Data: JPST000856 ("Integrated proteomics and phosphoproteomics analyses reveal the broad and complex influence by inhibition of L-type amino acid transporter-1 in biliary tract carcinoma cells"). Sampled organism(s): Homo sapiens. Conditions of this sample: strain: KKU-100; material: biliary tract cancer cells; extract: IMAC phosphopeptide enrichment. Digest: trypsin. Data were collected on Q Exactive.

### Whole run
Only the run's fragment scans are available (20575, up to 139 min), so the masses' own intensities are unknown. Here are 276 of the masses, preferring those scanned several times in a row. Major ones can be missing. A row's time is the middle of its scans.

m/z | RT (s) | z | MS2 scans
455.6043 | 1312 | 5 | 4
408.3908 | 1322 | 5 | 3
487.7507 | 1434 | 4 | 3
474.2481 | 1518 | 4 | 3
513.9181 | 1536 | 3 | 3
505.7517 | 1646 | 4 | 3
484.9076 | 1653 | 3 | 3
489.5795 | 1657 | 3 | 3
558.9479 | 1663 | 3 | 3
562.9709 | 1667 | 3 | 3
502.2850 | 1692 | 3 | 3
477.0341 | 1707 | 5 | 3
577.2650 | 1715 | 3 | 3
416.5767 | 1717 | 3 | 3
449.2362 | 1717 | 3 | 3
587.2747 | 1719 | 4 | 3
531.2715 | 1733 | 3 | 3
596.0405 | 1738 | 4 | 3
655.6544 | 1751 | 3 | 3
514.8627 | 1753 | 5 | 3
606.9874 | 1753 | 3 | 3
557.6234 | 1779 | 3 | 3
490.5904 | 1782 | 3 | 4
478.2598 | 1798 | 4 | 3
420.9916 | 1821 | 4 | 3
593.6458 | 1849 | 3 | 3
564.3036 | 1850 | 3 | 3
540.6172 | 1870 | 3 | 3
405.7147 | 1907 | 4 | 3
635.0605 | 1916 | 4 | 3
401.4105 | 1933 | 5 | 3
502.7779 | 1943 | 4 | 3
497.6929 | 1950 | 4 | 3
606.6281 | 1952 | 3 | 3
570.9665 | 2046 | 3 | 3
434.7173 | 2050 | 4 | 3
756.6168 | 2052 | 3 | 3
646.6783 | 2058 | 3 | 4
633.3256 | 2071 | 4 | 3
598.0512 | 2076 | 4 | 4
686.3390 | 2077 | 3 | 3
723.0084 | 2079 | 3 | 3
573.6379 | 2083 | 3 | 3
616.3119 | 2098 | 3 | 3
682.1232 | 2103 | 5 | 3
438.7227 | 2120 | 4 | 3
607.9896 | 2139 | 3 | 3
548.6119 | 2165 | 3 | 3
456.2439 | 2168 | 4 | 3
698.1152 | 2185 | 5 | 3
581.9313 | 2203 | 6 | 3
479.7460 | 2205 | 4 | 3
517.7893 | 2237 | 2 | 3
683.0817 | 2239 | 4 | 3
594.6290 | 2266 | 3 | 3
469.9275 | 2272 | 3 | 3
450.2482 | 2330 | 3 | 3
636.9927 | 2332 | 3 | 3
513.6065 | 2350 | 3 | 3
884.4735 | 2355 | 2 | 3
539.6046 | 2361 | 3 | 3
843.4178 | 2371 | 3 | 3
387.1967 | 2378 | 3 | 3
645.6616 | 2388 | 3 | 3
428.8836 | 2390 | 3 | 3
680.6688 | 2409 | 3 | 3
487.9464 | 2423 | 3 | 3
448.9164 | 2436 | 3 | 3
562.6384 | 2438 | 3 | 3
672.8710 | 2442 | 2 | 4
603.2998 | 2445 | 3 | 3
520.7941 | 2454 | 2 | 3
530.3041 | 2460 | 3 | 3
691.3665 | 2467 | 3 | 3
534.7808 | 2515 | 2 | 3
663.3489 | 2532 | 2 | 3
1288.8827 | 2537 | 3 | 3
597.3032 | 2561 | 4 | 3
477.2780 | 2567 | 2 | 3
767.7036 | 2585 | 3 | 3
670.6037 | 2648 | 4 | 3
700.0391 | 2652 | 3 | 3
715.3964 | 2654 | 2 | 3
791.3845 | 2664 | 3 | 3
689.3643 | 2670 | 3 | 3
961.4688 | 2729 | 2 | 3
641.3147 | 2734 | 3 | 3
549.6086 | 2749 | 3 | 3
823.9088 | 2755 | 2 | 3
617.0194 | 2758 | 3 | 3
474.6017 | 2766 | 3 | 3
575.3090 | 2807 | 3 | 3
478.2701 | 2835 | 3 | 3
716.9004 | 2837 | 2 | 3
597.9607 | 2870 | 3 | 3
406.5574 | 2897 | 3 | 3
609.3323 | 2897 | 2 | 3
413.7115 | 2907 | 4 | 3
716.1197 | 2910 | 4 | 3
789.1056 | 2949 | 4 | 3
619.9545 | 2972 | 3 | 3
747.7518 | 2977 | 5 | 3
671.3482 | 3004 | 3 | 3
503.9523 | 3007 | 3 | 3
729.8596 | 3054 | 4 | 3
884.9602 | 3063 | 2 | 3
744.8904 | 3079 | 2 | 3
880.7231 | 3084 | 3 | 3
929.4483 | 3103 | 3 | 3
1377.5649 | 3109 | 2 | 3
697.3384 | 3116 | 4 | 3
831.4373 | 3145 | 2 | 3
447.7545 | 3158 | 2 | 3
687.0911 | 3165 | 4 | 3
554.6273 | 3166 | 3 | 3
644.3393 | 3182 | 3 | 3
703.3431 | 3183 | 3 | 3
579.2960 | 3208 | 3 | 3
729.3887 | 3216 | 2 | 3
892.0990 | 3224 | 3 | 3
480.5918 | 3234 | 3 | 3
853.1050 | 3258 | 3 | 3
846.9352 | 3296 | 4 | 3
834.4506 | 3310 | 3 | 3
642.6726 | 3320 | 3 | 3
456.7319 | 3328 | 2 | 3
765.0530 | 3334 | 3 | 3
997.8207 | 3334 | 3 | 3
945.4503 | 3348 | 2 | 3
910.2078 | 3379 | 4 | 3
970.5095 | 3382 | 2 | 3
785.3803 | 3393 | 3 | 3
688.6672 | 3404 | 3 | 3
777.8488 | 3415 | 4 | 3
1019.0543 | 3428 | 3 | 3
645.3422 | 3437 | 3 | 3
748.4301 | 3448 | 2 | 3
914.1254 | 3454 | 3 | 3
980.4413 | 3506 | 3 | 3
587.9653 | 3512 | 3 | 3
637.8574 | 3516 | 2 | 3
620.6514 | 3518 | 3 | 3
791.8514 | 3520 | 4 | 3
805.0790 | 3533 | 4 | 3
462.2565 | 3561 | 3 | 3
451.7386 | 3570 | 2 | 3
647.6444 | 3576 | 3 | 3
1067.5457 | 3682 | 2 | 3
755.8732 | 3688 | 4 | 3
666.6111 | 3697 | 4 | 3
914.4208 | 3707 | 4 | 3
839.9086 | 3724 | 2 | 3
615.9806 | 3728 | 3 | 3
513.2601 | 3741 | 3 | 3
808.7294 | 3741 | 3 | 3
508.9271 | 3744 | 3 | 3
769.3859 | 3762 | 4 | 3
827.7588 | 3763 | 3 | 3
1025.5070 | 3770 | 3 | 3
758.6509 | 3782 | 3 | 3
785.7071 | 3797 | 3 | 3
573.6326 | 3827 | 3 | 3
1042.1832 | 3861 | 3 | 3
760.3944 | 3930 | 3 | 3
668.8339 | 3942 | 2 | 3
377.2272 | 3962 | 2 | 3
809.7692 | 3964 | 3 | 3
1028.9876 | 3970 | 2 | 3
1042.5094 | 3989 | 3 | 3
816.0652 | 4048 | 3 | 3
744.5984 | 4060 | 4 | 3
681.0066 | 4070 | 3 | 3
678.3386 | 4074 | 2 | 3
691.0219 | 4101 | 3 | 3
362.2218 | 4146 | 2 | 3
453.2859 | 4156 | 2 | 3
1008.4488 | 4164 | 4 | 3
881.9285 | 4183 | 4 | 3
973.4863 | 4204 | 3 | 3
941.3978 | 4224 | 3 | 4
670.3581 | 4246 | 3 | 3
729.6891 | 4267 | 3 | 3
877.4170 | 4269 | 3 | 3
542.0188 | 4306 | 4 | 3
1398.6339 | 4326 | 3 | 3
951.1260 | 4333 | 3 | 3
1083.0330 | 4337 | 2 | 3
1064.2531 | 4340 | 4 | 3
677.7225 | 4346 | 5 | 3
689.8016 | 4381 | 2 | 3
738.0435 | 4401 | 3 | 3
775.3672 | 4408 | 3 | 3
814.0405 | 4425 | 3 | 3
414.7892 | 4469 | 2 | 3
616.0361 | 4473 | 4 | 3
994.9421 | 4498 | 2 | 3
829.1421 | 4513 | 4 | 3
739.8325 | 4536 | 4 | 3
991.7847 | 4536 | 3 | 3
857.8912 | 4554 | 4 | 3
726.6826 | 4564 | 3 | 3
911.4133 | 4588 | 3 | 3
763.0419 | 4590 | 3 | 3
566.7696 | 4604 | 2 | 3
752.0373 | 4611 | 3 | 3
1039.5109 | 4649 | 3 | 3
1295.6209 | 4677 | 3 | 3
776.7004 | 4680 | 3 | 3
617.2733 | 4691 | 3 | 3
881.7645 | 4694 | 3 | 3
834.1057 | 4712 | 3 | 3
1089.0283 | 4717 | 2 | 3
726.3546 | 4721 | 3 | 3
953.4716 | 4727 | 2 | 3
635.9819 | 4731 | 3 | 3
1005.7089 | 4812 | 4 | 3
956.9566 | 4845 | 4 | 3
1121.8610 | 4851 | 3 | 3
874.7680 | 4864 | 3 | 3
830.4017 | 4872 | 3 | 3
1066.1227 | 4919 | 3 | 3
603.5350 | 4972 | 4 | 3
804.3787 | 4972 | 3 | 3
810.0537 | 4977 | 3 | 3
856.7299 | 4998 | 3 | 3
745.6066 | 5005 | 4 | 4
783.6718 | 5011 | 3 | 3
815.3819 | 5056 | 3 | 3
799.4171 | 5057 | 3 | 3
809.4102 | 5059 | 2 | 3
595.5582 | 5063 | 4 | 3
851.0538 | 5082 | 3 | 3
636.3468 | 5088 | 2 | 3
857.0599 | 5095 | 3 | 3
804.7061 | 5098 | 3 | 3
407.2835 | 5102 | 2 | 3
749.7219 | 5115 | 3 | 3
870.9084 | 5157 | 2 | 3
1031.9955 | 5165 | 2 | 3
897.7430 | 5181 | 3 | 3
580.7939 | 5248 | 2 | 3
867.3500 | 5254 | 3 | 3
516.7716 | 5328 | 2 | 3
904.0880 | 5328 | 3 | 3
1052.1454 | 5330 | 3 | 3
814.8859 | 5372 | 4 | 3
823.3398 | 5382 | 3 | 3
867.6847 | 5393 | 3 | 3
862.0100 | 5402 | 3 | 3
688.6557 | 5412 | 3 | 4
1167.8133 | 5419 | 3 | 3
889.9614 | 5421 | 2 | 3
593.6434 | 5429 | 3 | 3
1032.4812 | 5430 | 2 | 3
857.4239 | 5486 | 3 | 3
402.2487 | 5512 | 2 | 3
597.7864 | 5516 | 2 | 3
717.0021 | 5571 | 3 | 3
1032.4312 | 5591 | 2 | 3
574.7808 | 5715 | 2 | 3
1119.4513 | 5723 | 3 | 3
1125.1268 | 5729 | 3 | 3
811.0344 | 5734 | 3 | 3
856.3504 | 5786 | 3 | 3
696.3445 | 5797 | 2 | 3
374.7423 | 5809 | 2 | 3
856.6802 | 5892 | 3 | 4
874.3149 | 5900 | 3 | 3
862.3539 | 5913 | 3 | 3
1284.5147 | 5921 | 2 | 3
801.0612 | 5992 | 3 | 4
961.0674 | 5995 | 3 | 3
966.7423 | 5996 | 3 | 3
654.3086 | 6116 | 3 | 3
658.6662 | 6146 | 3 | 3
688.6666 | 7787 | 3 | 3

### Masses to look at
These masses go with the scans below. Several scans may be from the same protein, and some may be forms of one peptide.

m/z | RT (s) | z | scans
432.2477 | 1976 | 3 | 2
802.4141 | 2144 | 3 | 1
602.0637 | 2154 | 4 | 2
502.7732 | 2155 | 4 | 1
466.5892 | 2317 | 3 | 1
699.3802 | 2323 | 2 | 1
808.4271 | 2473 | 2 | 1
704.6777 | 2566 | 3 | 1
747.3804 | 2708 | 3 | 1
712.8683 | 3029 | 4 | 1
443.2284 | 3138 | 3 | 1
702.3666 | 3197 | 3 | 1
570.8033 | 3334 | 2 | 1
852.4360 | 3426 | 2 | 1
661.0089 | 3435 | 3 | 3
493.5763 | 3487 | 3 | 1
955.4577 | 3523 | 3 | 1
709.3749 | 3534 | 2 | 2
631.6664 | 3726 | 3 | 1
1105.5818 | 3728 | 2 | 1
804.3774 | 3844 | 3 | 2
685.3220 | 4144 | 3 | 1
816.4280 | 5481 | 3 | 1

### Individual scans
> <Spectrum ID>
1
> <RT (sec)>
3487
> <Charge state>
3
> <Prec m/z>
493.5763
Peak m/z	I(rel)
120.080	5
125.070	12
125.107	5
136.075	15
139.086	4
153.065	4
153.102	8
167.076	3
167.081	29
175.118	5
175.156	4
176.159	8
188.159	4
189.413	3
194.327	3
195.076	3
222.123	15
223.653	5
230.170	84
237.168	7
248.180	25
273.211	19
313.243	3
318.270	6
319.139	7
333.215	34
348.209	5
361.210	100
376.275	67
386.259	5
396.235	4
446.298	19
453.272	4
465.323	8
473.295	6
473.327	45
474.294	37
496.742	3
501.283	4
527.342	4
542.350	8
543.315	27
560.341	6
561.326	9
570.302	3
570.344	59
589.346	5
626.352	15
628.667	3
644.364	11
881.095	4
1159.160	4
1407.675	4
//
Best match: [TMT6plex]-MIST[Phospho]PS[Phospho]PK[TMT6plex] [98%]
Source protein: Nuclear cap-binding protein subunit 3 (NCBP3, Q53F19)
Labelled peaks: 230.170 intact tag, 237.168 y2^2, 333.215 a1, 361.210 b1, 376.275 y1, 446.298 a2, 473.327 y2, 474.294 b2, 542.350 y3-H3PO4, 543.315 b3-H2O, 561.326 b3, 644.364 b4-H3PO4

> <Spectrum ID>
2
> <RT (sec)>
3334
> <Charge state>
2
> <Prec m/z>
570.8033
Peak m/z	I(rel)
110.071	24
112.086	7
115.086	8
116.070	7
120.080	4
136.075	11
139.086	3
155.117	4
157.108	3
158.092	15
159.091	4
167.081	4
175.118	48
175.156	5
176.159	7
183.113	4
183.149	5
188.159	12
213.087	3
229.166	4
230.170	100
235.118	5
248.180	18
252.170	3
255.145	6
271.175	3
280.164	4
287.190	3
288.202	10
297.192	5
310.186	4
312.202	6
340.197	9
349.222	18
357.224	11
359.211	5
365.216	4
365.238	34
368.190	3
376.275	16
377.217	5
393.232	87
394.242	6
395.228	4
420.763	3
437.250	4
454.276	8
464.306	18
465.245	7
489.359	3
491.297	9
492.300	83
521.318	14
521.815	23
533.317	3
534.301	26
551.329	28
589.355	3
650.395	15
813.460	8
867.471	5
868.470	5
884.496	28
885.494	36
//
Best match: [TMT6plex]-YVPPS[Phospho]LR [85%] / [TMT6plex]-YVPPS[Phospho]IR [15%]
Source protein: Eukaryotic translation initiation factor 3 subunit G (EIF3G, O75821) (or a close relative)
Labelled peaks, assuming the first: 112.086 imm(R-NH3), 136.075 imm(Y), 157.108 y1-H2O, 158.092 y1-NH3, 175.118 y1, 230.170 intact tag, 271.175 y2-NH3, 288.202 y2, 357.224 y3-H3PO4, 365.238 a1, 393.232 b1, 454.276 y4-H3PO4, 464.306 a2, 492.300 b2, 521.815 parent-H3PO4^2, 551.329 y5-H3PO4, 589.355 b3, 650.395 y6-H3PO4

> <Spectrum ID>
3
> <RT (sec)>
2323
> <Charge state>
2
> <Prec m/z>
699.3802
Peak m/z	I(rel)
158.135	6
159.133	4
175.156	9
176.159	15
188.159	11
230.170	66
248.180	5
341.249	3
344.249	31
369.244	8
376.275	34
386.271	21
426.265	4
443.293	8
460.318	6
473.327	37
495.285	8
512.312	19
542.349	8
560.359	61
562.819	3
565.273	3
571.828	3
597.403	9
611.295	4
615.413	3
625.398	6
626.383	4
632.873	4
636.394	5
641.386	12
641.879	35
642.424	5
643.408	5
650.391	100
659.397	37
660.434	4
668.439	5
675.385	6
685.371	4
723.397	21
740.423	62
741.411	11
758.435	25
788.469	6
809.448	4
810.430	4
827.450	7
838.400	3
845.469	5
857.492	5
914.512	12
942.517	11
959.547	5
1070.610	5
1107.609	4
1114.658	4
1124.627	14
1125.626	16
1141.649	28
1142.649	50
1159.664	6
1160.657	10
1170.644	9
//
Best match: [TMT6plex]-RGS[Phospho]IDSPK[TMT6plex] [90%] / [TMT6plex]-RGSIDS[Phospho]PK[TMT6plex] [10%]
Source protein: Zinc finger protein 40 (HIVEP1, P15822)
Labelled peaks, assuming the first: 230.170 intact tag, 376.275 y1, 386.271 b1, 426.265 b2-NH3, 443.293 b2, 473.327 y2, 512.312 b3-H3PO4, 542.349 y3-H2O, 560.359 y3, 625.398 b4-H3PO4, 650.391 parent-H3PO4^2, 675.385 y4, 740.423 b5-H3PO4, 788.469 y5, 827.450 b6-H3PO4, 838.400 b5, 857.492 y6-H3PO4, 914.512 y7-H3PO4

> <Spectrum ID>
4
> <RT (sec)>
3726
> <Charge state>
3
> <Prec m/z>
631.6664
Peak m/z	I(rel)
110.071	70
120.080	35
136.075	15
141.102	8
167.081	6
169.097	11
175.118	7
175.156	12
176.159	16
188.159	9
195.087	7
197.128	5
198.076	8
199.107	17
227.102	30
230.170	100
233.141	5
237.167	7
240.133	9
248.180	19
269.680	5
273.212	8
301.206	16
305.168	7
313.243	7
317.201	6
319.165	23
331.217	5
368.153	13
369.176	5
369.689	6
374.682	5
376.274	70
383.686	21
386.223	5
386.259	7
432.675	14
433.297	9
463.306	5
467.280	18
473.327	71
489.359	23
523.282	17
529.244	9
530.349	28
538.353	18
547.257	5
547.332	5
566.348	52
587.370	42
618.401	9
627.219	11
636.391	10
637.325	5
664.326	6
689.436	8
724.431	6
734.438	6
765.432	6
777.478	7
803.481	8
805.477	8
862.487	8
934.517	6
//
Best match: [TMT6plex]-SS[Phospho]HNELLNAEIK[TMT6plex] [95%]
Source protein: Amyloid beta precursor protein binding family B member 2 (APBB2, Q92870)
Labelled peaks: 110.071 imm(H), 230.170 intact tag, 317.201 b1, 319.165 b4-H3PO4^2, 368.153 b4^2, 376.274 y1, 383.686 b5-H3PO4^2, 386.223 b2-H3PO4, 432.675 b5^2, 489.359 y2, 523.282 b3-H3PO4, 618.401 y3, 637.325 b4-H3PO4, 689.436 y4, 803.481 y5

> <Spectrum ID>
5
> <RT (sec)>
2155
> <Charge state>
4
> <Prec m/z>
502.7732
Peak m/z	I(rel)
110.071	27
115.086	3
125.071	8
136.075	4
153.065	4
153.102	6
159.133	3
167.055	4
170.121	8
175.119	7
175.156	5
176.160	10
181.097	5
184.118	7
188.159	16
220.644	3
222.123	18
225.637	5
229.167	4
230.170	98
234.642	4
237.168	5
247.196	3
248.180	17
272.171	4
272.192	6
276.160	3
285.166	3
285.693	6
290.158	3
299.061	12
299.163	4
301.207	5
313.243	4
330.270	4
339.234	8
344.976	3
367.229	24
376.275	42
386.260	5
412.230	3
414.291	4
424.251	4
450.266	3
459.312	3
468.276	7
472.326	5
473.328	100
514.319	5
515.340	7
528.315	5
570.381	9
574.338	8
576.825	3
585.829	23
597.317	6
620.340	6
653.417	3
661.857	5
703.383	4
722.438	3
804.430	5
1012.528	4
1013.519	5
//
Best match: [TMT6plex]-HTETK[TMT6plex]N[Deamidated]S[Phospho]TPPK[TMT6plex] [65%] / another sequence or form [35%]
Source protein: Amyloid beta precursor protein binding family B member 2 (APBB2, Q92870), if the peptide is right
Labelled peaks: 110.071 imm(H), 184.118 b1^2, 225.637 b2-H2O^2, 230.170 intact tag, 234.642 b2^2, 237.168 y2^2, 285.693 y3^2, 290.158 b3-H2O^2, 299.163 b3^2, 339.234 a1, 367.229 b1, 376.275 y1, 450.266 b2-H2O, 459.312 internal TK[TMT6plex], 468.276 b2, 473.328 y2, 528.315 b5^2, 570.381 y3, 574.338 internal TK[TMT6plex]N[Deamidated], 576.825 b6-H2O^2, 585.829 b6^2, 597.317 b3, 620.340 b7-H3PO4^2, 653.417 y4-H2O, 703.383 internal ETK[TMT6plex]N[Deamidated]

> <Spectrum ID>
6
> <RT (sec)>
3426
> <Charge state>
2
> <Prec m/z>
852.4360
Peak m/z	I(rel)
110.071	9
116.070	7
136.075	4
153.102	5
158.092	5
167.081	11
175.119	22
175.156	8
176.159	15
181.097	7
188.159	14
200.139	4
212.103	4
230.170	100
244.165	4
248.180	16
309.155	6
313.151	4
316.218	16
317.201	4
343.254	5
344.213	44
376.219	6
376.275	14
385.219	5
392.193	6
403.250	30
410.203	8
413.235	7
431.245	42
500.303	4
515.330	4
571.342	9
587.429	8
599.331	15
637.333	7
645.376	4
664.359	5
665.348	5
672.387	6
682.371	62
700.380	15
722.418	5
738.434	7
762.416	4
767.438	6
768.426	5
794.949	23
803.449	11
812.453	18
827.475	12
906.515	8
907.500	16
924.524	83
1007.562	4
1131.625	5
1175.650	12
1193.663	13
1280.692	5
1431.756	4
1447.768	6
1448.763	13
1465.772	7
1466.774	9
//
Best match: [TMT6plex]-NSPAT[Phospho]PPNTLNLR [99%]
Source protein: Amyloid beta precursor protein binding family B member 2 (APBB2, Q92870)
Labelled peaks: 158.092 y1-NH3, 175.119 y1, 212.103 internal PN, 230.170 intact tag, 309.155 internal PPN, 313.151 internal PNT, 316.218 a1, 344.213 b1, 385.219 y3-NH3, 403.250 a2, 410.203 internal PPNT, 413.235 b2-H2O, 431.245 b2, 500.303 a3, 515.330 y4, 571.342 a4, 599.331 b4, 637.333 internal PPNTLN, 682.371 b5-H3PO4, 803.449 parent-H3PO4^2, 827.475 y7, 906.515 y8-H2O, 907.500 y8-NH3, 924.524 y8, 1007.562 y9-H3PO4, 1175.650 y11-H3PO4

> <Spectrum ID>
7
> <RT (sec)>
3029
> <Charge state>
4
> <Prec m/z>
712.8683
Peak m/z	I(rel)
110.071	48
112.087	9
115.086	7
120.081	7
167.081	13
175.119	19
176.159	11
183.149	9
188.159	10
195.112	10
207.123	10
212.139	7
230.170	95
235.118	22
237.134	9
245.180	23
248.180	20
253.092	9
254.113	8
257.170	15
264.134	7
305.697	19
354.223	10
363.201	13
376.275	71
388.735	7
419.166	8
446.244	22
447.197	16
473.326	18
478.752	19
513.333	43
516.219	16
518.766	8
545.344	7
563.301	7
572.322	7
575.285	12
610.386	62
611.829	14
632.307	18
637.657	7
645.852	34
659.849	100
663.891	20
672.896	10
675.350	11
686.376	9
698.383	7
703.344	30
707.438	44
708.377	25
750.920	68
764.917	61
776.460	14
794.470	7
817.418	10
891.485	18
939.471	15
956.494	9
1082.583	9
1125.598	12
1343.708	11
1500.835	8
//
Best match: [TMT6plex]-SEEGAPRPPPAPLPPHDS[Phospho]PPHK[TMT6plex] [99%]
Source protein: Myb-related transcription factor, partner of profilin (MYPOP, Q86VE0)
Labelled peaks: 110.071 imm(H), 112.087 imm(R-NH3), 195.112 internal PP, 207.123 internal PH-CO, 230.170 intact tag, 235.118 internal PH, 253.092 internal HD, 257.170 y2^2, 305.697 y3^2, 354.223 y4^2, 363.201 internal PPPA, 376.275 y1, 388.735 y5-H3PO4^2, 446.244 b2, 447.197 internal PPHD, 478.752 b7^2, 513.333 y2, 518.766 b8-NH3^2, 563.301 y8-H3PO4^2, 575.285 b3, 610.386 y3, 611.829 y9-H3PO4^2, 632.307 b4, 659.849 b11^2, 675.350 a5, 703.344 b5, 707.438 y4, 708.377 b12^2, 764.917 b13^2, 776.460 y5-H3PO4, 891.485 y6-H3PO4, 939.471 b7-NH3, 956.494 b7, 1125.598 y8-H3PO4

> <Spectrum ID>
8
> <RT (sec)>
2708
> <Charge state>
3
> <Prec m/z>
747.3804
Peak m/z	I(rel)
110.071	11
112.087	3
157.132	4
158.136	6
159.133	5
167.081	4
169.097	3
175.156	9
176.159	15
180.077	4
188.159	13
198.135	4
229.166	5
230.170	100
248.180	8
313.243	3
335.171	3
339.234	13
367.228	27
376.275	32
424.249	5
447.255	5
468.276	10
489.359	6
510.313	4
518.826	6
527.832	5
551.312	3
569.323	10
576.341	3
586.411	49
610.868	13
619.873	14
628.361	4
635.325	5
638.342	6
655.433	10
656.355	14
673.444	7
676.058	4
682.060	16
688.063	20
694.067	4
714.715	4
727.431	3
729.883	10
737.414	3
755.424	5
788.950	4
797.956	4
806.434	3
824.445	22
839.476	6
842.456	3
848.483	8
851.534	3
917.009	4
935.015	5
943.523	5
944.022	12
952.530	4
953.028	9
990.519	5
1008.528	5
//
Best match: [TMT6plex]-HTTSVS[Phospho]PSPAGRS[Phospho]PLK[TMT6plex] [50%] / [TMT6plex]-HTTSVSPS[Phospho]PAGRS[Phospho]PLK[TMT6plex] [35%] / [TMT6plex]-HTTSVS[Phospho]PS[Phospho]PAGRSPLK[TMT6plex] [10%]
Source protein: Dedicator of cytokinesis protein 4 (DOCK4, Q8N1I0)
Labelled peaks, assuming the first: 110.071 imm(H), 112.087 imm(R-NH3), 169.097 internal PA, 230.170 intact tag, 339.234 a1, 367.228 b1, 376.275 y1, 468.276 b2, 489.359 y2, 518.826 y8-H3PO4^2, 551.312 b3-H2O, 569.323 b3, 586.411 y3, 610.868 y10-H3PO4^2, 628.361 a4, 638.342 b4-H2O, 655.433 y4-H3PO4, 656.355 b4, 714.715 parent-H3PO4^3, 727.431 a5, 737.414 b5-H2O, 755.424 b5, 824.445 b6-H3PO4, 1008.528 b8-H3PO4

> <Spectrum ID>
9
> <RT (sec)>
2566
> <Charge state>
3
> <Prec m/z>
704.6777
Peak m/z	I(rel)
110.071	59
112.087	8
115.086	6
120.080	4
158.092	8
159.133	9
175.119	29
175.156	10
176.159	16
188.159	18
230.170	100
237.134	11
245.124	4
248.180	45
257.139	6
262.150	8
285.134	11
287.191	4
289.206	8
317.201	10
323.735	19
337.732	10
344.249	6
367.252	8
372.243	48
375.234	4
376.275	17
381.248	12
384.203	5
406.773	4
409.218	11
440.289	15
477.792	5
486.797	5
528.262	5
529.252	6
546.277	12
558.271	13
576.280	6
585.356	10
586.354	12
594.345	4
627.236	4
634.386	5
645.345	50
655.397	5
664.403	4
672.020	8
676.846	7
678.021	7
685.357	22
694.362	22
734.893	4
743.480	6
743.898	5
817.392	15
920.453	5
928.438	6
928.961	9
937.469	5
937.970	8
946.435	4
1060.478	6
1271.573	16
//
Best match: [TMT6plex]-SK[TMT6plex]S[Phospho]PNNEGDVHFSR [99%]
Source protein: Zinc finger and BTB domain-containing protein 38 (ZBTB38, Q8NAP3)
Labelled peaks: 110.071 imm(H), 112.087 imm(R-NH3), 120.080 imm(F), 158.092 y1-NH3, 175.119 y1, 230.170 intact tag, 237.134 internal VH, 245.124 y2-NH3, 257.139 internal HF-CO, 262.150 y2, 285.134 internal HF, 289.206 a1, 317.201 b1, 337.732 b2^2, 372.243 b3-H3PO4^2, 384.203 internal VHF, 409.218 y3, 477.792 b5-H3PO4^2, 528.262 y4-H2O, 529.252 y4-NH3, 546.277 y4, 627.236 internal PNNEGD, 645.345 y5, 672.020 parent-H3PO4^3, 685.357 b9-H3PO4^2, 734.893 b10-H3PO4^2, 743.480 b3-H3PO4, 817.392 y7, 946.435 y8, 1060.478 y9, 1271.573 y11

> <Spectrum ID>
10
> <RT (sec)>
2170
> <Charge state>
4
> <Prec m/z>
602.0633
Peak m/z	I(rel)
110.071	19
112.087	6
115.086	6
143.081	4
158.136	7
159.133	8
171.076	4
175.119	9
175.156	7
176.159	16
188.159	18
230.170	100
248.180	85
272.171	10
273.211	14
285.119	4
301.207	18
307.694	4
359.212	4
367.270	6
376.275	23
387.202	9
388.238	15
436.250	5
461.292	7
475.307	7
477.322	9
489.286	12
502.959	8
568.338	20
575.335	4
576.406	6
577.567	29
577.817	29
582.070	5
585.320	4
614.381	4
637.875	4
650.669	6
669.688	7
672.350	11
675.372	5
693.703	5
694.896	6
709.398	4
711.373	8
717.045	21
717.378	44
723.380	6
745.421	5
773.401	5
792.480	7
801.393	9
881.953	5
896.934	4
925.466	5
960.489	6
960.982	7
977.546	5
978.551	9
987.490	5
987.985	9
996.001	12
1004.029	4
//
Best match: [TMT6plex]-ASTNS[Phospho]ETNRGESEK[TMT6plex]K[TMT6plex] [75%] / [TMT6plex]-ASTNSET[Phospho]NRGESEK[TMT6plex]K[TMT6plex] [15%]
Source protein: Myelin basic protein (MBP, P02686)
Labelled peaks, assuming the first: 112.087 imm(R-NH3), 230.170 intact tag, 273.211 a1, 301.207 b1, 367.270 y2^2, 376.275 y1, 388.238 b2, 461.292 a3, 475.307 y4^2, 489.286 b3, 502.959 y9^3, 568.338 y6^2, 577.567 parent-H3PO4^4, 577.817 parent-H3PO4^4+i, 585.320 b4-H2O, 637.875 y7-NH3^2, 672.350 b5-H3PO4, 694.896 y8-NH3^2, 745.421 y9-NH3^2, 801.393 b6-H3PO4, 1004.029 y14-H3PO4^2

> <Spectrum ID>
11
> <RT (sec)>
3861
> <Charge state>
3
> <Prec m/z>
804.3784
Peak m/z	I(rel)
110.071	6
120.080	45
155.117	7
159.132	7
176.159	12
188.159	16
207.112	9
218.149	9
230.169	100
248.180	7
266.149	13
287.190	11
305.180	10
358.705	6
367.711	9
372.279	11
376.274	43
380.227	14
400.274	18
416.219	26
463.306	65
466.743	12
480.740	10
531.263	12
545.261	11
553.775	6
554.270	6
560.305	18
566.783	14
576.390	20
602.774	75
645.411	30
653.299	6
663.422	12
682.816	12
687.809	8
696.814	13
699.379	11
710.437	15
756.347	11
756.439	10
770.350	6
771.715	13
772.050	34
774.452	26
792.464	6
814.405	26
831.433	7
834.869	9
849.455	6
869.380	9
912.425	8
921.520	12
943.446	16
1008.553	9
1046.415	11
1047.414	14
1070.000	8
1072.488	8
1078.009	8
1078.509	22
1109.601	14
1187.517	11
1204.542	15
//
Best match: [TMT6plex]-GLC[Carbamidomethyl]RDEEDTSFES[Phospho]LSK[TMT6plex] [95%] / [TMT6plex]-GLC[Carbamidomethyl]RDEEDTS[Phospho]FESLSK[TMT6plex] [5%]
Source protein: TRAF family member-associated NF-kappa-B activator (TANK, Q92844)
Labelled peaks, assuming the first: 120.080 imm(F), 230.169 intact tag, 287.190 b1, 358.705 b4^2, 372.279 a2, 376.274 y1, 400.274 b2, 416.219 b5^2, 463.306 y2, 480.740 b6^2, 545.261 b7^2, 560.305 b3, 576.390 y3, 602.774 b8^2, 645.411 y4-H3PO4, 653.299 b9^2, 687.809 b10-H2O^2, 696.814 b10^2, 699.379 b4-NH3, 770.350 b11^2, 771.715 parent-H3PO4^3, 772.050 parent-H3PO4^3+i, 774.452 y5-H3PO4, 814.405 b5-NH3, 831.433 b5, 834.869 b12^2, 869.380 b13-H3PO4^2, 921.520 y6-H3PO4, 943.446 b6-NH3, 1008.553 y7-H3PO4, 1072.488 b7-NH3, 1109.601 y8-H3PO4, 1187.517 b8-NH3, 1204.542 b8

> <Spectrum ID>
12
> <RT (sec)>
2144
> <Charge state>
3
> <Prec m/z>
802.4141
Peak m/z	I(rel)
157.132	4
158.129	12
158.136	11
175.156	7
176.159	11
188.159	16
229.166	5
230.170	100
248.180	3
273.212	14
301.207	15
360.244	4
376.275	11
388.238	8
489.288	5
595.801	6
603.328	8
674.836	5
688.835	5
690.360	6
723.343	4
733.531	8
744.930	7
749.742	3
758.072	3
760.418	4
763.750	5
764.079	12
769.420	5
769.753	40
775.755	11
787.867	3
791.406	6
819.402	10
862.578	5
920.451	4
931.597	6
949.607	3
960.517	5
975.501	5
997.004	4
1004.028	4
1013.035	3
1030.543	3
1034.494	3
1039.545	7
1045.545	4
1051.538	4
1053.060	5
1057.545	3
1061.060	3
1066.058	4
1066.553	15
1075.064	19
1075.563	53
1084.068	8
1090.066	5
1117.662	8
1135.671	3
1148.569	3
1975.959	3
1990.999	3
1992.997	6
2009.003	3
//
Best match: [TMT6plex]-ASTNSETNRGES[Phospho]EK[TMT6plex]K[TMT6plex] [99%]
Source protein: Myelin basic protein (MBP, P02686)
Labelled peaks: 230.170 intact tag, 273.212 a1, 301.207 b1, 360.244 a2, 376.275 y1, 388.238 b2, 489.288 b3, 595.801 b9^2, 603.328 b4, 688.835 b11^2, 690.360 b5, 723.343 b12-H3PO4^2, 733.531 y2, 744.930 y9-H3PO4^2, 769.753 parent-H3PO4^3, 787.867 b13-H3PO4^2, 791.406 a6, 819.402 b6, 862.578 y3, 920.451 b7, 931.597 y4-H3PO4, 960.517 y13-H3PO4^2, 1004.028 y14-H3PO4^2, 1034.494 b8, 1117.662 y6-H3PO4

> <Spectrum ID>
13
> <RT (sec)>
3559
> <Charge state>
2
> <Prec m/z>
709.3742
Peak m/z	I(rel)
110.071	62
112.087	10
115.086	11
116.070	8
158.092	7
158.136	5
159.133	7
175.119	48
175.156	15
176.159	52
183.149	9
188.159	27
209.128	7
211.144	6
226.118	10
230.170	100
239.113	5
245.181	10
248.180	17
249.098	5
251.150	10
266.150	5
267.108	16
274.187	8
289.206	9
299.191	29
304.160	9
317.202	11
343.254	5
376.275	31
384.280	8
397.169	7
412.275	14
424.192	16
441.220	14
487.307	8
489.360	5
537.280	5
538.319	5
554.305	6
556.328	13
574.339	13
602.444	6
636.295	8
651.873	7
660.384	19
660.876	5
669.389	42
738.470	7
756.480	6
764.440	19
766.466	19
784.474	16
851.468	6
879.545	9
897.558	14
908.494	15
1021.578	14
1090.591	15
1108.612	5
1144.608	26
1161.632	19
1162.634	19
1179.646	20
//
Best match: [TMT6plex]-S[Phospho]LGSPLLHER [99%]
Source protein: TRAF family member-associated NF-kappa-B activator (TANK, Q92844)
Labelled peaks: 110.071 imm(H), 112.087 imm(R-NH3), 158.092 y1-NH3, 175.119 y1, 230.170 intact tag, 304.160 y2, 397.169 b1, 412.275 b2-H3PO4, 424.192 y3-NH3, 441.220 y3, 537.280 y4-NH3, 554.305 y4, 556.328 b4-H3PO4, 636.295 b4-H2O, 660.384 parent-H3PO4^2, 764.440 y6, 766.466 b6-H3PO4, 851.468 y7, 879.545 b7-H3PO4, 908.494 y8, 1021.578 y9

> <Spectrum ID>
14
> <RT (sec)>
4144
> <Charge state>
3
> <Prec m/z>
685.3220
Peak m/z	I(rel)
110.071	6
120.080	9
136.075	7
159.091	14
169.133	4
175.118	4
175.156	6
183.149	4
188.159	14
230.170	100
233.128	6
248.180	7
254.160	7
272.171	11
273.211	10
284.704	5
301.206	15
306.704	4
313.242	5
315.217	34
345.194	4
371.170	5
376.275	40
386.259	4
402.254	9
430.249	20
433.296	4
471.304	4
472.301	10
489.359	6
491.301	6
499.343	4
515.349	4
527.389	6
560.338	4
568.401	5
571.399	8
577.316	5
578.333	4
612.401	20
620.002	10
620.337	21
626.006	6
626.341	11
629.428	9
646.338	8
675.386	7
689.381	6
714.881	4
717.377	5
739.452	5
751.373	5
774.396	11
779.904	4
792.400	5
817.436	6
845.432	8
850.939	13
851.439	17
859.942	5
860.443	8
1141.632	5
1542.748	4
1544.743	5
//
Best match: [TMT6plex]-AEFS[Phospho]AGAWS[Phospho]EPRK[TMT6plex] [99%]
Source protein: ADP-ribosylation factor-like protein 6-interacting protein 6 (ARL6IP6, Q8N6S5)
Labelled peaks: 120.080 imm(F), 159.091 imm(W), 230.170 intact tag, 273.211 a1, 301.206 b1, 306.704 y3-NH3^2, 315.217 y3^2, 376.275 y1, 402.254 a2, 430.249 b2, 515.349 y2-NH3, 577.316 b3, 612.401 y3-NH3, 629.428 y3, 646.338 b4-H3PO4, 717.377 b5-H3PO4, 774.396 b6-H3PO4, 845.432 b7-H3PO4, 1141.632 y8-H3PO4

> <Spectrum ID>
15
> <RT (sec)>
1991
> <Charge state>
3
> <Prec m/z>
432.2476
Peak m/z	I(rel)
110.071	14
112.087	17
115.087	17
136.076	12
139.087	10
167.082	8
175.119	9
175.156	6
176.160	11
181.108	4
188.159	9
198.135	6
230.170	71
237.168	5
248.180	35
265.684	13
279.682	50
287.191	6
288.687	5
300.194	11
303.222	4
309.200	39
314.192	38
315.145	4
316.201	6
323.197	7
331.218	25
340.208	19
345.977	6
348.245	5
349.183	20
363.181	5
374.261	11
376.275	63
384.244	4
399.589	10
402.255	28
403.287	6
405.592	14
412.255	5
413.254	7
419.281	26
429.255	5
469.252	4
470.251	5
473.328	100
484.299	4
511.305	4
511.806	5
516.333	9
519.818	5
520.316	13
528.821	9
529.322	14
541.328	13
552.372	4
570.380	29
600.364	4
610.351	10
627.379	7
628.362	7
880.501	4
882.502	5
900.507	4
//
Best match: [TMT6plex]-TARS[Phospho]PPK[TMT6plex] [99%]
Source protein: Zinc finger protein 40 (HIVEP1, P15822)
Labelled peaks: 112.087 imm(R-NH3), 230.170 intact tag, 237.168 y2^2, 279.682 b3^2, 303.222 a1, 314.192 b4-H3PO4^2, 331.218 b1, 363.181 b4^2, 374.261 a2, 376.275 y1, 384.244 b2-H2O, 399.589 parent-H3PO4^3, 402.255 b2, 473.328 y2, 541.328 b3-NH3, 552.372 y3-H2O, 570.380 y3, 627.379 b4-H3PO4

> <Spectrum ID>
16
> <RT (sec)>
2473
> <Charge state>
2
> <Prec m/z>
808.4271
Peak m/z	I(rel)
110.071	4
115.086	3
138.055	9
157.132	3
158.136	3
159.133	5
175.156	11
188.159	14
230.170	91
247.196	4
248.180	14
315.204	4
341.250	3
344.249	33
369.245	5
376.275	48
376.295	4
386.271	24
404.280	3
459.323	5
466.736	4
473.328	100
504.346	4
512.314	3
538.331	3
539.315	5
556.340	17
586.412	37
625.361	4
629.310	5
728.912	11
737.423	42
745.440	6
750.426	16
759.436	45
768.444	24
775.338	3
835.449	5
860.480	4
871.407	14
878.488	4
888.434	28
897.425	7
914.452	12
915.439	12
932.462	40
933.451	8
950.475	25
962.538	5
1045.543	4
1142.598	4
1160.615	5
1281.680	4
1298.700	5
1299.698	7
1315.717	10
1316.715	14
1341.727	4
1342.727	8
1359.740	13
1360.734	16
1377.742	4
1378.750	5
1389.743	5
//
Best match: [TMT6plex]-RTS[Phospho]SSSDIPK[TMT6plex] [75%] / [TMT6plex]-RT[Phospho]SSSSDIPK[TMT6plex] [15%] / [TMT6plex]-RTSSSS[Phospho]DIPK[TMT6plex] [5%]
Source protein: Zinc finger protein 40 (HIVEP1, P15822)
Labelled peaks, assuming the first: 230.170 intact tag, 376.275 y1, 386.271 b1, 459.323 a2, 466.736 b7-H3PO4^2, 473.328 y2, 556.340 b3-H3PO4, 586.412 y3, 759.436 parent-H3PO4^2, 932.462 b7-H3PO4, 962.538 y7, 1045.543 b8-H3PO4, 1142.598 b9-H3PO4

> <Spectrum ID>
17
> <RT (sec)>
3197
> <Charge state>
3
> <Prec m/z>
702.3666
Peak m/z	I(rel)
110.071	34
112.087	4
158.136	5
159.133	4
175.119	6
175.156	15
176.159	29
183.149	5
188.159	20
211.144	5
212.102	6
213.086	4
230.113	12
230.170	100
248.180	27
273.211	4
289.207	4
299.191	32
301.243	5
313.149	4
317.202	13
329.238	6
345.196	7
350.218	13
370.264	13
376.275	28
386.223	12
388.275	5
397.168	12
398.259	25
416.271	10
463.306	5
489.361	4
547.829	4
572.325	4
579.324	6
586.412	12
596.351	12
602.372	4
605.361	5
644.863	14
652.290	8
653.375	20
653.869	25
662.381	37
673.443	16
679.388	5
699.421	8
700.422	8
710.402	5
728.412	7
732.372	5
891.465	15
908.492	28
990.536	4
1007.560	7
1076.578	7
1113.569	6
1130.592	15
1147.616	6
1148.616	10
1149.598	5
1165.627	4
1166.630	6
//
Best match: [TMT6plex]-SS[Phospho]PAPSENTHISPLK[TMT6plex] picked at isotope +2 [65%] / [TMT6plex]-S[Phospho]SPAPSENTHISPLK[TMT6plex] picked at isotope +2 [10%] / another sequence or form [25%]
Source protein: Zinc finger protein 40 (HIVEP1, P15822), if the peptide is right
Labelled peaks, assuming the first: 110.071 imm(H), 230.170 intact tag, 289.207 a1, 317.202 b1, 376.275 y1, 386.223 b2-H3PO4, 489.361 y2, 586.412 y3, 652.290 b4, 673.443 y4

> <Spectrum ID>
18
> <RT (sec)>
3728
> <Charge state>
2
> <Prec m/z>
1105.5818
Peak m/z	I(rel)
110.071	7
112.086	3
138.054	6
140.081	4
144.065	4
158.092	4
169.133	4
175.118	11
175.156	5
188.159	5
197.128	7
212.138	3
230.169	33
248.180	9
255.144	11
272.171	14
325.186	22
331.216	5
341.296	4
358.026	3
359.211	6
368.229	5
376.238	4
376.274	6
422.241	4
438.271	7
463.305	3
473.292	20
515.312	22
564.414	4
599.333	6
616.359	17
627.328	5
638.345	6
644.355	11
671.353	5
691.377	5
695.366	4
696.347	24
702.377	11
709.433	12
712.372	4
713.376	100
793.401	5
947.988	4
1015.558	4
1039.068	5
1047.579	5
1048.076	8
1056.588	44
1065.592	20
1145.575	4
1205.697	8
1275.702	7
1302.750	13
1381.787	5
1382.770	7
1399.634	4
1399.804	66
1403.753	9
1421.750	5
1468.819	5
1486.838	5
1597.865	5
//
Best match: [TMT6plex]-ERES[Phospho]PPPSALQPVQLPR [99%]
Source protein: Myb-related transcription factor, partner of profilin (MYPOP, Q86VE0)
Labelled peaks: 112.086 imm(R-NH3), 158.092 y1-NH3, 169.133 internal PV-CO, 175.118 y1, 197.128 internal PV, 230.169 intact tag, 255.144 y2-NH3, 272.171 y2, 325.186 internal QPV, 331.216 a1, 359.211 b1, 368.229 y3-NH3, 438.271 internal LQPV, 515.312 b2, 616.359 a3, 627.328 b3-NH3, 638.345 b10-H3PO4^2, 644.355 b3, 702.377 b11-H3PO4^2, 709.433 y6, 713.376 b4-H3PO4, 1056.588 parent-H3PO4^2, 1205.697 y11, 1302.750 y12, 1381.787 y13-H2O, 1382.770 y13-NH3, 1399.804 y13, 1403.753 b11-H3PO4, 1468.819 y14-H3PO4, 1597.865 y15-H3PO4

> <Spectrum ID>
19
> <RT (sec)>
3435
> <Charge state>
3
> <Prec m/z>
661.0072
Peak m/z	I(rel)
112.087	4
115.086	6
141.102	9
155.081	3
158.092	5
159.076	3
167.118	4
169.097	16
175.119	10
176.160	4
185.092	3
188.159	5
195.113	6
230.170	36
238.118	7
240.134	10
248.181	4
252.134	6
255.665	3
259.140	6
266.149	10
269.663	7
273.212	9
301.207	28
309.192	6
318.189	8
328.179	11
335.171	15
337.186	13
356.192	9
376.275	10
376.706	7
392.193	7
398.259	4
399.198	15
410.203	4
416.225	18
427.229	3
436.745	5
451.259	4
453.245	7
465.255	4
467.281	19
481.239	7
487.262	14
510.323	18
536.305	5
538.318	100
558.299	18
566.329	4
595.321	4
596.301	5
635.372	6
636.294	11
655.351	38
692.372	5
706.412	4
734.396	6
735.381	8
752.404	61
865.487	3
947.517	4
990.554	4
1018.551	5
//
Best match: [TMT6plex]-APS[Phospho]APPGTGALPPAAPSGR [99%]
Source protein: Probable E3 ubiquitin-protein ligase IRF2BPL (IRF2BPL, Q9H1B7)
Labelled peaks: 112.087 imm(R-NH3), 141.102 internal AP-CO, 155.081 internal PG, 158.092 y1-NH3, 159.076 internal GT, 167.118 internal PP-CO, 169.097 internal AP, 175.119 y1, 185.092 internal PS, 195.113 internal PP, 230.170 intact tag, 240.134 internal PAA, 252.134 internal PPG, 266.149 internal APP, 273.212 a1, 301.207 b1, 328.179 y7^2, 337.186 internal PPAA, 376.706 y8^2, 398.259 b2, 399.198 y4-NH3, 410.203 internal PPGTG, 416.225 y4, 467.281 b3-H3PO4, 481.239 internal PPGTGA, 487.262 y5, 538.318 b4-H3PO4, 558.299 y6, 635.372 b5-H3PO4, 636.294 b4, 655.351 y7, 734.396 y8-H2O, 735.381 y8-NH3, 752.404 y8, 865.487 y9, 947.517 b9-H3PO4, 1018.551 b10-H3PO4

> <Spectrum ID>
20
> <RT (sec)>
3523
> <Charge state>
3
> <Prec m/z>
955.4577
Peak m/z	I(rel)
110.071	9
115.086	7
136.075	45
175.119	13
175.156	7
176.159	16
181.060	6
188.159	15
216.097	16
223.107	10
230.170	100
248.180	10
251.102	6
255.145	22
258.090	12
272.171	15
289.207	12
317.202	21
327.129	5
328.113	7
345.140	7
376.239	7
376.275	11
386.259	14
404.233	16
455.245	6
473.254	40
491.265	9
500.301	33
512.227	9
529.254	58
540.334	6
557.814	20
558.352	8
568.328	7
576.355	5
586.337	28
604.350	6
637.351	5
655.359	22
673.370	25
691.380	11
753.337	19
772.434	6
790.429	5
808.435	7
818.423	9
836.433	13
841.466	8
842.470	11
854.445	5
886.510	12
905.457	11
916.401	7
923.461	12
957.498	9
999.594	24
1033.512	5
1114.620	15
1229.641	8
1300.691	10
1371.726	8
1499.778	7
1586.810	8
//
Best match: [TMT6plex]-SSSISYS[Phospho]QESGAAADDIK[TMT6plex]PC[Carbamidomethyl]PR [95%]
Source protein: E3 ubiquitin-protein ligase RNF19A (RNF19A, Q9NV58)
Labelled peaks: 136.075 imm(Y), 175.119 y1, 216.097 internal SGA, 223.107 internal SY-CO, 230.170 intact tag, 251.102 internal SY, 255.145 y2-NH3, 258.090 internal PC[Carbamidomethyl], 272.171 y2, 289.207 a1, 317.202 b1, 327.129 internal QES-H2O, 345.140 internal QES, 376.239 a2, 404.233 b2, 473.254 b3-H2O, 491.265 b3, 500.301 y6^2, 512.227 y4-NH3, 529.254 y4, 557.814 y7^2, 576.355 a4, 586.337 b4-H2O, 604.350 b4, 673.370 b5-H2O, 691.380 b5, 836.433 b6-H2O, 854.445 b6, 886.510 y5, 923.461 b7-H3PO4, 999.594 y6, 1114.620 y7, 1229.641 y8, 1300.691 y9, 1371.726 y10, 1499.778 y12, 1586.810 y13

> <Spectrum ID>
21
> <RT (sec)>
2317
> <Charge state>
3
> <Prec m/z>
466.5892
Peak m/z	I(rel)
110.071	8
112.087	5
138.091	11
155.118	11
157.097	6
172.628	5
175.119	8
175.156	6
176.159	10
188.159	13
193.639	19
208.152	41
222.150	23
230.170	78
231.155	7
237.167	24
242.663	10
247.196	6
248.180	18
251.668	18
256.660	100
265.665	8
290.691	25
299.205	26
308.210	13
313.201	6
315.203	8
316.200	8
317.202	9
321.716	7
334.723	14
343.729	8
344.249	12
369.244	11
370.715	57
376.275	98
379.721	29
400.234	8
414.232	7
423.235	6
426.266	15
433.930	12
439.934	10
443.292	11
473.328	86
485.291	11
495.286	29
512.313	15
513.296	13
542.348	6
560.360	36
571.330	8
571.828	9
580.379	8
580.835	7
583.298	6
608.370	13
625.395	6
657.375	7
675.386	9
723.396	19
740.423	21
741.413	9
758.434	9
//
The same neutral mass as scan 3, in a different charge state and at about the same time. Recurring here: that scan's b2, y1, y2, y3 and y4.
Best match: [TMT6plex]-RGS[Phospho]IDSPK[TMT6plex] [99%]
Source protein: Zinc finger protein 40 (HIVEP1, P15822)
Labelled peaks: 112.087 imm(R-NH3), 193.639 b1^2, 222.150 b2^2, 230.170 intact tag, 237.167 y2^2, 256.660 b3-H3PO4^2, 313.201 b4-H3PO4^2, 370.715 b5-H3PO4^2, 376.275 y1, 414.232 b6-H3PO4^2, 426.266 b2-NH3, 433.930 parent-H3PO4^3, 443.292 b2, 473.328 y2, 512.313 b3-H3PO4, 542.348 y3-H2O, 560.360 y3, 625.395 b4-H3PO4, 657.375 y4-H2O, 675.386 y4, 740.423 b5-H3PO4

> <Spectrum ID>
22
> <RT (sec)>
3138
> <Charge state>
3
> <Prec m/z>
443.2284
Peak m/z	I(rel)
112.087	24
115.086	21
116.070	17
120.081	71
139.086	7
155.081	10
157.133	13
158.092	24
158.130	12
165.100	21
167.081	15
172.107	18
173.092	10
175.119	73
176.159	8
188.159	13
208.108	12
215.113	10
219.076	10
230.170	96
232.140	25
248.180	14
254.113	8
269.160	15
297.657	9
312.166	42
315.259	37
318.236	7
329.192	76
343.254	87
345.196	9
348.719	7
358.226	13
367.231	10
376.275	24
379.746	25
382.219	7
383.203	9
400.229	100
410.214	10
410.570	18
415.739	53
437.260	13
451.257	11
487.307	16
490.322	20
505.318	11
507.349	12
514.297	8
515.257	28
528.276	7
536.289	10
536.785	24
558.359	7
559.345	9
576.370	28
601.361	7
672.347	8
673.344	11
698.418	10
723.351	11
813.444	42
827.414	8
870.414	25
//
Best match: [TMT6plex]-LFS[Phospho]RDAPGR [99%]
Source protein: Myelin basic protein (MBP, P02686)
Labelled peaks: 112.087 imm(R-NH3), 120.081 imm(F), 155.081 internal PG, 158.092 y1-NH3, 165.100 y3^2, 175.119 y1, 215.113 y2-NH3, 230.170 intact tag, 232.140 y2, 312.166 y3-NH3, 315.259 a1, 329.192 y3, 343.254 b1, 358.226 b4-H3PO4^2, 382.219 y4-H2O, 383.203 y4-NH3, 400.229 y4, 410.570 parent-H3PO4^3, 415.739 b5-H3PO4^2, 451.257 b6-H3PO4^2, 490.322 b2, 515.257 y5, 559.345 b3-H3PO4

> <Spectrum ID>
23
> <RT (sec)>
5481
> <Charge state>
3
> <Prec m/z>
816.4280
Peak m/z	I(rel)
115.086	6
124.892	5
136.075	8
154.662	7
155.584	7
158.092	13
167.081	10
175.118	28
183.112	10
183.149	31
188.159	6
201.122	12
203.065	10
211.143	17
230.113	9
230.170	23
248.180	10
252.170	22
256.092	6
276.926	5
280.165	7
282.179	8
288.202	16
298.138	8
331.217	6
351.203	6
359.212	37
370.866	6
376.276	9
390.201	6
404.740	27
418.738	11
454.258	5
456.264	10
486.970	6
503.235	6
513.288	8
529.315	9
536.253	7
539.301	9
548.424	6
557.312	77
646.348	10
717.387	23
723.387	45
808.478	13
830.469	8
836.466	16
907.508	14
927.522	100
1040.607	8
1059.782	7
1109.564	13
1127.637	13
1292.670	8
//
Best match: [TMT6plex]-EPTPS[Phospho]IASDISLPIATQELR [95%]
Source protein: Isoform 2 of Extended synaptotagmin-2 (ESYT2, A0FGR8-2) (or a close relative)
Labelled peaks: 158.092 y1-NH3, 175.118 y1, 183.112 internal IS-H2O, 183.149 internal LP-CO, 201.122 internal IS, 203.065 internal SD, 211.143 internal LP, 230.113 internal TQ, 230.170 intact tag, 282.179 internal PIA, 288.202 y2, 331.217 a1, 359.212 b1, 456.264 b2, 529.315 a3, 539.301 b3-H2O, 557.312 b3, 646.348 y5, 717.387 y6, 723.387 b5-H3PO4, 830.469 y7, 836.466 b6-H3PO4, 907.508 b7-H3PO4, 927.522 y8, 1040.607 y9, 1109.564 b9-H3PO4, 1127.637 y10

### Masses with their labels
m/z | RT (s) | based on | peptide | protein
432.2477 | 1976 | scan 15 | [TMT6plex]-TARS[Phospho]PPK[TMT6plex] | HIVEP1
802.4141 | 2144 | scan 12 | [TMT6plex]-ASTNSETNRGES[Phospho]EK[TMT6plex]K[TMT6plex] | MBP
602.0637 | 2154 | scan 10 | [TMT6plex]-ASTNS[Phospho]ETNRGESEK[TMT6plex]K[TMT6plex] (site uncertain) | MBP
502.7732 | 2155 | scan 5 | [TMT6plex]-HTETK[TMT6plex]N[Deamidated]S[Phospho]TPPK[TMT6plex] (uncertain) | APBB2, if the peptide is right
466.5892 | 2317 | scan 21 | [TMT6plex]-RGS[Phospho]IDSPK[TMT6plex] | HIVEP1
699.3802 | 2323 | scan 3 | [TMT6plex]-RGS[Phospho]IDSPK[TMT6plex] (site uncertain) | HIVEP1
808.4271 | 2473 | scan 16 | [TMT6plex]-RTS[Phospho]SSSDIPK[TMT6plex] (site uncertain) | HIVEP1
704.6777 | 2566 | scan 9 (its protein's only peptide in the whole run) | [TMT6plex]-SK[TMT6plex]S[Phospho]PNNEGDVHFSR | ZBTB38 (rests on one peptide)
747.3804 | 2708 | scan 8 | [TMT6plex]-HTTSVS[Phospho]PSPAGRS[Phospho]PLK[TMT6plex] (site uncertain) | DOCK4
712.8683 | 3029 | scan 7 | [TMT6plex]-SEEGAPRPPPAPLPPHDS[Phospho]PPHK[TMT6plex] | MYPOP
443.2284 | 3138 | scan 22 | [TMT6plex]-LFS[Phospho]RDAPGR | MBP
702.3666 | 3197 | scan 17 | [TMT6plex]-SS[Phospho]PAPSENTHISPLK[TMT6plex] picked at isotope +2 (uncertain) | HIVEP1, if the peptide is right
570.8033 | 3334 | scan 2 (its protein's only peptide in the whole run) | [TMT6plex]-YVPPS[Phospho]LR | EIF3G (or a close relative) (rests on one peptide)
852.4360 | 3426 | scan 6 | [TMT6plex]-NSPAT[Phospho]PPNTLNLR | APBB2
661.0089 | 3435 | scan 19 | [TMT6plex]-APS[Phospho]APPGTGALPPAAPSGR | IRF2BPL
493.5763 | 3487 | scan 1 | [TMT6plex]-MIST[Phospho]PS[Phospho]PK[TMT6plex] | NCBP3
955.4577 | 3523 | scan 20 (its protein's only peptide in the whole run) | [TMT6plex]-SSSISYS[Phospho]QESGAAADDIK[TMT6plex]PC[Carbamidomethyl]PR | RNF19A (rests on one peptide)
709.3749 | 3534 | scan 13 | [TMT6plex]-S[Phospho]LGSPLLHER | TANK
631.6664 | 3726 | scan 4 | [TMT6plex]-SS[Phospho]HNELLNAEIK[TMT6plex] | APBB2
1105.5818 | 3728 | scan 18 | [TMT6plex]-ERES[Phospho]PPPSALQPVQLPR | MYPOP
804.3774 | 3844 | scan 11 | [TMT6plex]-GLC[Carbamidomethyl]RDEEDTSFES[Phospho]LSK[TMT6plex] (site uncertain) | TANK
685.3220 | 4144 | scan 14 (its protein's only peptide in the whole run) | [TMT6plex]-AEFS[Phospho]AGAWS[Phospho]EPRK[TMT6plex] | ARL6IP6 (rests on one peptide)
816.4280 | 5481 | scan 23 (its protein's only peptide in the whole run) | [TMT6plex]-EPTPS[Phospho]IASDISLPIATQELR | ESYT2 (or a close relative) (rests on one peptide)

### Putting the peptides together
- Scans 3, 15, 16 and 21: 3 peptides of Zinc finger protein 40 (HIVEP1, P15822). These scans cover residues 229-235, 777-784 and 802-811 of its 2718 residues. Scan 17 may belong here too.
- Scans 4 and 6: 2 peptides of Amyloid beta precursor protein binding family B member 2 (APBB2, Q92870). These scans cover residues 30-54 of its 758 residues. Scan 5 may belong here too.
- Scans 7 and 18: 2 peptides of Myb-related transcription factor, partner of profilin (MYPOP, Q86VE0). These scans cover residues 199-215 and 361-382 of its 399 residues.
- Scans 10, 12 and 22: 2 peptides of Myelin basic protein (MBP, P02686). These scans cover residues 15-29 and 94-102 of its 304 residues.
- Scans 11 and 13: 2 peptides of TRAF family member-associated NF-kappa-B activator (TANK, Q92844). These scans cover residues 126-135 and 216-231 of its 425 residues.